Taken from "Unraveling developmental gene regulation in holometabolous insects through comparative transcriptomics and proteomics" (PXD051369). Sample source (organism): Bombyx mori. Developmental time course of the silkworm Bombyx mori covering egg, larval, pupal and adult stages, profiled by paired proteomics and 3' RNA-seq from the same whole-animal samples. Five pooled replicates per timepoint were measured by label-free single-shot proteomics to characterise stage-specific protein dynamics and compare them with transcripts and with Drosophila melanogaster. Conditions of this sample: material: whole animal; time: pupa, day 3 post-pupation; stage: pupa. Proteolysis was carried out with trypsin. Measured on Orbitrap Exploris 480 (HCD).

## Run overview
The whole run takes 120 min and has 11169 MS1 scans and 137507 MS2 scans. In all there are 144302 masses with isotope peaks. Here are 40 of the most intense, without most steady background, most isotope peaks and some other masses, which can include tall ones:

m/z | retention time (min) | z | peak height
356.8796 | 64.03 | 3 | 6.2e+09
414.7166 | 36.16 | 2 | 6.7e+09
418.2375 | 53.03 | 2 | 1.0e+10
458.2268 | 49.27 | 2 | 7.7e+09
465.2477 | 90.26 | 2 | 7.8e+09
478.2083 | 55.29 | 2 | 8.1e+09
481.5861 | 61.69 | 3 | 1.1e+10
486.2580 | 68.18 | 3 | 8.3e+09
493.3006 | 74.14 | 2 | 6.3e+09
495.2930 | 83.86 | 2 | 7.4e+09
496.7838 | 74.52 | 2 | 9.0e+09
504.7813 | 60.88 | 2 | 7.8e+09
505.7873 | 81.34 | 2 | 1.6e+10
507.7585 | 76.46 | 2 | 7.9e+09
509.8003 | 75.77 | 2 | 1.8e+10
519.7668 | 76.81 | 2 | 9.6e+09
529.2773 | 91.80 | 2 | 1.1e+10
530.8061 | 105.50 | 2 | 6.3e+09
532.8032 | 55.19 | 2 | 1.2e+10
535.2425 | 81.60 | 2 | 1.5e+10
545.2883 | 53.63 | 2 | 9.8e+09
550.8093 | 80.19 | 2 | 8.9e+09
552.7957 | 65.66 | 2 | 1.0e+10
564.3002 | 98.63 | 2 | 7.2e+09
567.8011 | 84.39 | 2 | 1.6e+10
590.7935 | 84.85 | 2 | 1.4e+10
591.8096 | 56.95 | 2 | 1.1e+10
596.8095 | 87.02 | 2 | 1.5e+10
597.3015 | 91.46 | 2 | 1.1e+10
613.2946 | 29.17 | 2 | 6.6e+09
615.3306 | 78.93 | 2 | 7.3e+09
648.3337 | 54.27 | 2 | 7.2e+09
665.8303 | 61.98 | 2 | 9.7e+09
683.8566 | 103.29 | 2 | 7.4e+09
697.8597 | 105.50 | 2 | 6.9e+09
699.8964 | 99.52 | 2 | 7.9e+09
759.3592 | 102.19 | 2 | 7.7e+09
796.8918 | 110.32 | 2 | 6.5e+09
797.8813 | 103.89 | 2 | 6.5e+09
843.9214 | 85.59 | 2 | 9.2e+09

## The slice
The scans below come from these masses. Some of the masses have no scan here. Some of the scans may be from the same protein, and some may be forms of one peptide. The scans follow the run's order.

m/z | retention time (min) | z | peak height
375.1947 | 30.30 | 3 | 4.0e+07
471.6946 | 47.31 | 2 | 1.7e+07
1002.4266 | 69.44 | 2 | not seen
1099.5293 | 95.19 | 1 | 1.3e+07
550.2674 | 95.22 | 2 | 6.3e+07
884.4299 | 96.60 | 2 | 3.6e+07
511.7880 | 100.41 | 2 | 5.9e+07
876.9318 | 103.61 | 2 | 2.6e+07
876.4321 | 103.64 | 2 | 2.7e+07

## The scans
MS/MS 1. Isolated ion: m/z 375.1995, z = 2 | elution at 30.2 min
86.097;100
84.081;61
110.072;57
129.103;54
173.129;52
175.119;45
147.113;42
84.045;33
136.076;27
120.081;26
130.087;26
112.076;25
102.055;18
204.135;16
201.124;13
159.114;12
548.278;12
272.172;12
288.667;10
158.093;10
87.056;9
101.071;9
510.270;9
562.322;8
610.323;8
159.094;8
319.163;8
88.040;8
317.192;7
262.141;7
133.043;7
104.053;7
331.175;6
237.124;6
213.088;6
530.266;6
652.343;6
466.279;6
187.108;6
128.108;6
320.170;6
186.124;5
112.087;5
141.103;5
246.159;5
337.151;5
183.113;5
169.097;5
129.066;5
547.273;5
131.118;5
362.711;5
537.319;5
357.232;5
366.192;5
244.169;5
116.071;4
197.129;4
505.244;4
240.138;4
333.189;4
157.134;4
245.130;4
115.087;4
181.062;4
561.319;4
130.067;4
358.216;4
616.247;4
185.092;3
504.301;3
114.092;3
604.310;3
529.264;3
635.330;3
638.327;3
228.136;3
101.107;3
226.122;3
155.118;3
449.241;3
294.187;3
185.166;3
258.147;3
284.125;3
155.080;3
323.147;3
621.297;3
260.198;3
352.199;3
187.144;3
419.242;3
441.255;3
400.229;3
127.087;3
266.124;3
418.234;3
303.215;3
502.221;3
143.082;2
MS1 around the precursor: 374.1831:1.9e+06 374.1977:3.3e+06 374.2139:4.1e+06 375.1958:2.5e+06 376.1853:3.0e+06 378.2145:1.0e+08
Call: no reliable match

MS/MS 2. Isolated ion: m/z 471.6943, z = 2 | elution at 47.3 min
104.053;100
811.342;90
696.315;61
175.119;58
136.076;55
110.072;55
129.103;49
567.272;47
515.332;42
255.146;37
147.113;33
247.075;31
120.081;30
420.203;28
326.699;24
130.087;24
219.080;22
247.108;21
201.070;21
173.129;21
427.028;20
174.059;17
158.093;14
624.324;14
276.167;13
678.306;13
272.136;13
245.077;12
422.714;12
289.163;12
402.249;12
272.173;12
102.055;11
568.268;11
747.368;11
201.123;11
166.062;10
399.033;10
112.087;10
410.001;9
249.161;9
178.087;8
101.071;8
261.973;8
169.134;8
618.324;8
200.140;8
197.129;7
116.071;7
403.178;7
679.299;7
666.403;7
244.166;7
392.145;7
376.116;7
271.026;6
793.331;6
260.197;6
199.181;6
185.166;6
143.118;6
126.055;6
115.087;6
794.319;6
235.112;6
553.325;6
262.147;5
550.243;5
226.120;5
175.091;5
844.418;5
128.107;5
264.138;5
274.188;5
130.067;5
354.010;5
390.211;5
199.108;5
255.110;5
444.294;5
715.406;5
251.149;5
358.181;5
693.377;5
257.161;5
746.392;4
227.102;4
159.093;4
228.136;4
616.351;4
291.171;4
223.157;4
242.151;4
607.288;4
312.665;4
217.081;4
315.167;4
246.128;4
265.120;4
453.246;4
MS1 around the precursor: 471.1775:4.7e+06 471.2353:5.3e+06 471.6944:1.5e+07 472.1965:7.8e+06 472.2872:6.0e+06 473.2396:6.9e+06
Call: MDEFMNR
Match confidence: very high, 99%
Fragment ions:
102.055  immonium E
104.053  immonium M
112.087  immonium R-NH3
120.081  immonium F
158.093  y1-NH3
175.119  y1
219.080  a2
247.075  b2
272.136  y2-NH3
289.163  y2
376.116  b3
392.145  int(DEF)
403.178  y3-NH3
420.203  y3
550.243  y4-NH3
567.272  y4
678.306  y5-H2O
696.315  y5
793.331  y6-H2O
794.319  y6-NH3
811.342  y6

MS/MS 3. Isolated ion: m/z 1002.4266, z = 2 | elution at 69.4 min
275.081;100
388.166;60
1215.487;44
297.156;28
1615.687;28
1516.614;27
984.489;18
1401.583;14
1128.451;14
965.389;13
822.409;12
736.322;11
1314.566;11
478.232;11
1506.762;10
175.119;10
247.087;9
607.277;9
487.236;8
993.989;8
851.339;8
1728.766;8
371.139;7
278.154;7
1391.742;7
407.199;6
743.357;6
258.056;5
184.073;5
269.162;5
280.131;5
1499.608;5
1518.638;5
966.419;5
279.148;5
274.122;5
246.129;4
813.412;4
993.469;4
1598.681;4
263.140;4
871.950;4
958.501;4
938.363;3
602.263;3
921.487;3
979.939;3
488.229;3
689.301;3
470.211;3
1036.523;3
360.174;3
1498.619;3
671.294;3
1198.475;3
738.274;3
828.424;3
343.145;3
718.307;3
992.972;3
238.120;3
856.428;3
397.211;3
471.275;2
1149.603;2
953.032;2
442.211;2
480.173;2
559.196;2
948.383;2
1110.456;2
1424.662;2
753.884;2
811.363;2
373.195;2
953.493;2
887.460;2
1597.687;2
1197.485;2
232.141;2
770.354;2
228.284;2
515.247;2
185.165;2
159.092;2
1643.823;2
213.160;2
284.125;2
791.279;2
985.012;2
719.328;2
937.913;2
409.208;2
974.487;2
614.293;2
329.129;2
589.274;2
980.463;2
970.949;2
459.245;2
Call: no confident match

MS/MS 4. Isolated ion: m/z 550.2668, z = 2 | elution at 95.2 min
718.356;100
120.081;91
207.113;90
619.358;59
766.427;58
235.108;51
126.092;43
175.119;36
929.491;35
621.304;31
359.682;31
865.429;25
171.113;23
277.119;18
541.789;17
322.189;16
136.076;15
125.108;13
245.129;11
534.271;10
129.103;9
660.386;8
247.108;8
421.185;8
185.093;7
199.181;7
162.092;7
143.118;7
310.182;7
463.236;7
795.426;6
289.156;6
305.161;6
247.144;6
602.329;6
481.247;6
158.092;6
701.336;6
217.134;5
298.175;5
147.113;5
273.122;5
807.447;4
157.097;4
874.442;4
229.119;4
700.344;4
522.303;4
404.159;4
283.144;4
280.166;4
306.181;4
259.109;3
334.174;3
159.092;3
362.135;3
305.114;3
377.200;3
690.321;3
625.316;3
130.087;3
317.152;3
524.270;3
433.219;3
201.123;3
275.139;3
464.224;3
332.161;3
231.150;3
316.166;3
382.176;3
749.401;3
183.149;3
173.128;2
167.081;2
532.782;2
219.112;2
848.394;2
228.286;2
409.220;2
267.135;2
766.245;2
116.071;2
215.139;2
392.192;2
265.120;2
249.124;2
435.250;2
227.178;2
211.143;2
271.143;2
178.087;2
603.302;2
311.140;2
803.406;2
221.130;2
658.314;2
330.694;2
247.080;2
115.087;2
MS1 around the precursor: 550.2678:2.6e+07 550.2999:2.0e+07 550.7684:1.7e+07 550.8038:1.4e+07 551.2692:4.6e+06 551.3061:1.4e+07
Call: SFFPSIMDR
Match confidence: very high, 99%
Fragment ions:
120.081  immonium F
157.097  int(PS-CO)
158.092  y1-NH3
167.081  int(PS-H2O)
173.128  int(SI-CO)
175.119  y1
185.093  int(PS)
201.123  int(SI)
207.113  a2
217.134  int(FP-CO)
235.108  b2
245.129  int(FP)
273.122  y2-NH3
280.166  int(PSI-H2O)
298.175  int(PSI)
332.161  int(FPS)
359.682  y6(2+)
382.176  b3
404.159  y3-NH3
421.185  y3
433.219  y7(2+)
534.271  y4
621.304  y5
700.344  y6-H2O
701.336  y6-NH3
718.356  y6
848.394  y7-NH3
865.429  y7

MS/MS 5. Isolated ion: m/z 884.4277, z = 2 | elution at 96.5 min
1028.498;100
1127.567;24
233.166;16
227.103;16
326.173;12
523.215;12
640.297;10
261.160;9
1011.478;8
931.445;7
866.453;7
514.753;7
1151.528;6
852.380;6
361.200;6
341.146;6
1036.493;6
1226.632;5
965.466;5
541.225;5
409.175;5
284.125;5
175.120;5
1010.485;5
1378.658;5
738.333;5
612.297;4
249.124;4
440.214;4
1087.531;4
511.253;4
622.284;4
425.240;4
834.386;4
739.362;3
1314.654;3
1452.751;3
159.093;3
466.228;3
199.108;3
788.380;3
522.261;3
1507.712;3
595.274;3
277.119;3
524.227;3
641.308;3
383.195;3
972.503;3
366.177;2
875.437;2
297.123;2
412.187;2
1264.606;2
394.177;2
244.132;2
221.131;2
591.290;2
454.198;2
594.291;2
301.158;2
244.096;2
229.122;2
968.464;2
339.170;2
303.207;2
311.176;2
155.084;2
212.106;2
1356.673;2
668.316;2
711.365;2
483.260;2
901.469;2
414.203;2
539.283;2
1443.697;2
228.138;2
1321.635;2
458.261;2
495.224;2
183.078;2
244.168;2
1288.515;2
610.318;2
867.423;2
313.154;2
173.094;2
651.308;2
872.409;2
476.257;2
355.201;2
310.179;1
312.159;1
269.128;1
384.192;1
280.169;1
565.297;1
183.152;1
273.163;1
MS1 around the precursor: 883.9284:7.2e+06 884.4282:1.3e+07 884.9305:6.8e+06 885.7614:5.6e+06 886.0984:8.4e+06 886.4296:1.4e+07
Call: LFEGGLDALNSEIM(+15.99)DK
Match confidence: very high, 99%
Fragment ions:
233.166  a2
244.132  y2-H2O
261.160  b2
409.175  y3
458.261  y4-CH4SO
522.261  y4
651.308  y5
738.333  y6
788.380  y7-CH4SO
852.380  y7
875.437  parent-H2O(2+)
901.469  y8-CH4SO
965.466  y8
972.503  y9-CH4SO
1036.493  y9
1087.531  y10-CH4SO
1151.528  y10
1264.606  y11
1314.654  y13-CH4SO
1321.635  y12
1378.658  y13
1443.697  y14-CH4SO
1507.712  y14
Probable second peptide in the scan: EAGGPEVVPPGWTEWR (2+, m/z 883.93): y1 175.120, y2 361.200, b5 412.187, b6 541.225, y4 591.290, b7 640.297, b8 739.362, y7 931.445, y8 1028.498, y9 1127.567, y10 1226.632

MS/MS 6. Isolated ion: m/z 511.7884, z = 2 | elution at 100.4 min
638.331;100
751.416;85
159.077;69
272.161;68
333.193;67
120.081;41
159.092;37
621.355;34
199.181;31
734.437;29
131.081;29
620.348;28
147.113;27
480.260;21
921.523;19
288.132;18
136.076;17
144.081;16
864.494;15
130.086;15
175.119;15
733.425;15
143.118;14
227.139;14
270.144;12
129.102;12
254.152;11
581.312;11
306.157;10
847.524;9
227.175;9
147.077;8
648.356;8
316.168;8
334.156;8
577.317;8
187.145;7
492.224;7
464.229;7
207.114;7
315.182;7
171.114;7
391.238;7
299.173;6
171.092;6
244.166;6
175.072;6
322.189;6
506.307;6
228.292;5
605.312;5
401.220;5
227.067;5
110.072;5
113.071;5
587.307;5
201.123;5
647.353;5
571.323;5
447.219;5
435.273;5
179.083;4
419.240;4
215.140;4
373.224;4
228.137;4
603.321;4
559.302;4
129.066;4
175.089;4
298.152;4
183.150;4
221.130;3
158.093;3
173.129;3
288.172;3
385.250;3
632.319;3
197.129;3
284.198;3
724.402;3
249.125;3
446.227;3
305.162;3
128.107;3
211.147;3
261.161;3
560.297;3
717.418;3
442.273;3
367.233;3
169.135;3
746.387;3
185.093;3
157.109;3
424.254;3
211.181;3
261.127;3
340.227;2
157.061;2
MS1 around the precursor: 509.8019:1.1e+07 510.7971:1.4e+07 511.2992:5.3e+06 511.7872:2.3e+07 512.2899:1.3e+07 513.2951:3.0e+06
Call: TGLLGTFWK
Match confidence: very high, 99%
Fragment ions:
120.081  immonium F
129.102  y1-H2O
130.086  y1-NH3
131.081  a2
143.118  int(GL-CO)
147.113  y1
159.077  b2
159.092  immonium W
171.114  int(GL)
199.181  int(LL-CO)
221.130  int(TF-CO)
227.175  int(LL)
244.166  a3
249.125  int(TF)
254.152  b3-H2O
272.161  b3
284.198  int(GLL)
315.182  y2-H2O
316.168  y2-NH3
333.193  y2
334.156  int(FW)
367.233  b4-H2O
424.254  b5-H2O
480.260  y3
492.224  int(GTFW)
581.312  y4
638.331  y5
751.416  y6
864.494  y7
921.523  y8

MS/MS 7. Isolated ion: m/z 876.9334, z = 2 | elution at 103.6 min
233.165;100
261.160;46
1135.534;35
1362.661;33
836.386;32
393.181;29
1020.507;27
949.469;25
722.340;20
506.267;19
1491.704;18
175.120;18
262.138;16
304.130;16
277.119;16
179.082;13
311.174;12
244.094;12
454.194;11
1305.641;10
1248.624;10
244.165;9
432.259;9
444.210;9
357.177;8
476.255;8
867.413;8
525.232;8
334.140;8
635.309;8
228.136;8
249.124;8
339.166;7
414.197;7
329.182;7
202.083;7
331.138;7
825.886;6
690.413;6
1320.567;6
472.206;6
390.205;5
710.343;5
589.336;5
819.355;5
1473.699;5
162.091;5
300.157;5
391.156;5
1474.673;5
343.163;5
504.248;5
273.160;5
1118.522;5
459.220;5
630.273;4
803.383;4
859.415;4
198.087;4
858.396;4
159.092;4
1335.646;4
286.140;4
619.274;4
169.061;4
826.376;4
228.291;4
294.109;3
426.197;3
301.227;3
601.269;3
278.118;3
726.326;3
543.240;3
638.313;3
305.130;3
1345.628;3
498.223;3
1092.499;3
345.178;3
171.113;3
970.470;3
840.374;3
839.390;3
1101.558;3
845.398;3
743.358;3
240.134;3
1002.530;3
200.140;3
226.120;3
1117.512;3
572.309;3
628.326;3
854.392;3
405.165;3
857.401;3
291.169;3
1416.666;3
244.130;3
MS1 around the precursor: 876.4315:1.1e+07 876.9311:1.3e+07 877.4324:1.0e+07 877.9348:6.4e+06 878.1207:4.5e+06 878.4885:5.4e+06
Call: LFEGGLDALNSEIMDK isolated at M+1
Match confidence: very high, 99%
Fragment ions:
171.113  int(GL)
200.140  int(LN-CO)
202.083  int(NS)
228.136  int(LN)
233.165  a2
244.094  int(EGG)
244.130  y2-H2O
249.124  int(FE-CO)
261.160  b2
262.138  y2
277.119  int(FE)
286.140  int(GLD)
300.157  int(LDA)
334.140  int(FEG)
343.163  int(GGLD)
357.177  int(EGGL)
390.205  b3
393.181  y3
414.197  int(DALN)
444.210  int(LNSE)
476.255  a5
504.248  b5
506.267  y4
635.309  y5
722.340  y6
819.355  y7-NH3
836.386  y7
949.469  y8
1020.507  y9
1135.534  y10
1248.624  y11
1305.641  y12
1345.628  y13-NH3
1362.661  y13
1473.699  b14-NH3
1474.673  y14-NH3
1491.704  y14

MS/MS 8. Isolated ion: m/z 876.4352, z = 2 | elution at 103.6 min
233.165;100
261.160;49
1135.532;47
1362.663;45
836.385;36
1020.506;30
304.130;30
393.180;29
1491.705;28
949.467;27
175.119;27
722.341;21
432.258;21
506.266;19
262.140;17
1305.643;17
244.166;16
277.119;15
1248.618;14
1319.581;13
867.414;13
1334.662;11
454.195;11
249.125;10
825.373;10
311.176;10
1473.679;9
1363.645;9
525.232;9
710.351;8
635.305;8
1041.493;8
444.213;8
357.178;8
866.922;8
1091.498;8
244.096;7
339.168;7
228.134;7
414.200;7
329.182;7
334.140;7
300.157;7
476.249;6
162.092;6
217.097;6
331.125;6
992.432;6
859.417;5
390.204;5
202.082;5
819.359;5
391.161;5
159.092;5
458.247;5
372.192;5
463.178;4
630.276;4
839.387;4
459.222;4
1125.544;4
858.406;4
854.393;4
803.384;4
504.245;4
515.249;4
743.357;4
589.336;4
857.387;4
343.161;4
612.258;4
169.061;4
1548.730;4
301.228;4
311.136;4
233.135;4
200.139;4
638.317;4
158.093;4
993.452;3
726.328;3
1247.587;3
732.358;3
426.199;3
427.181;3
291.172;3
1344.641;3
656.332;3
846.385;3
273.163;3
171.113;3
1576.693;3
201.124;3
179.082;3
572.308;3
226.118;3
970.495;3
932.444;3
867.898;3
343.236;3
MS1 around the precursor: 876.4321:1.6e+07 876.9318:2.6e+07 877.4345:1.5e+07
Compared with scan 5, this peptide measures about 15.98 Da lighter. Recurring here: scan 5's b2. Moved by the same mass: that scan's y3 to 393.180, y4 to 506.266, y6 to 722.341, y7 to 836.385, y8 to 949.467.
Call: LFEGGLDALNSEIMDK
Match confidence: very high, 99%
Fragment ions:
171.113  int(GL)
200.139  int(LN-CO)
202.082  int(NS)
228.134  int(LN)
233.165  a2
244.096  int(EGG)
249.125  int(FE-CO)
261.160  b2
262.140  y2
277.119  int(FE)
300.157  int(LDA)
331.125  int(NSE)
334.140  int(FEG)
343.161  int(GGLD)
357.178  int(EGGL)
372.192  b3-H2O
390.204  b3
391.161  int(FEGG)
393.180  y3
414.200  int(DALN)
444.213  int(LNSE)
476.249  a5
504.245  b5
506.266  y4
635.305  y5
722.341  y6
732.358  b7
819.359  y7-NH3
836.385  y7
932.444  y8-NH3
949.467  y8
1020.506  y9
1135.532  y10
1248.618  y11
1305.643  y12
1344.641  y13-H2O
1362.663  y13
1491.705  y14

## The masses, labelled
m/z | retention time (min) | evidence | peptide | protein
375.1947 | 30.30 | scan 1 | unknown | -
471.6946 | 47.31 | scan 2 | MDEFMNR | Troponin T (A0A8R2LZ27)
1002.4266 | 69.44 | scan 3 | unknown | -
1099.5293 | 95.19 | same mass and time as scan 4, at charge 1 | SFFPSIMDR | Protein kish (A0A8R2AJ96)
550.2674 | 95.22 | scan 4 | SFFPSIMDR | Protein kish (A0A8R2AJ96)
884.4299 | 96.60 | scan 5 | LFEGGLDALNSEIM(+15.99)DK | Troponin T (A0A8R2LZ27)
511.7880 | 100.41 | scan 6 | TGLLGTFWK | Protein kish (A0A8R2AJ96)
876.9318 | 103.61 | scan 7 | LFEGGLDALNSEIMDK isolated at M+1 | Troponin T (A0A8R2LZ27)
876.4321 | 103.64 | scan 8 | LFEGGLDALNSEIMDK | Troponin T (A0A8R2LZ27)

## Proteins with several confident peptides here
- Scans 2, 5, 7 and 8: 2 peptides of Troponin T (692913, A0A8R2LZ27). These scans cover residues 285-300 and 306-312 of its 389 residues.
- Scans 4 and 6: 2 peptides of Protein kish (A0A8R2AJ96). These scans cover residues 26-34 and 37-45 of its 72 residues.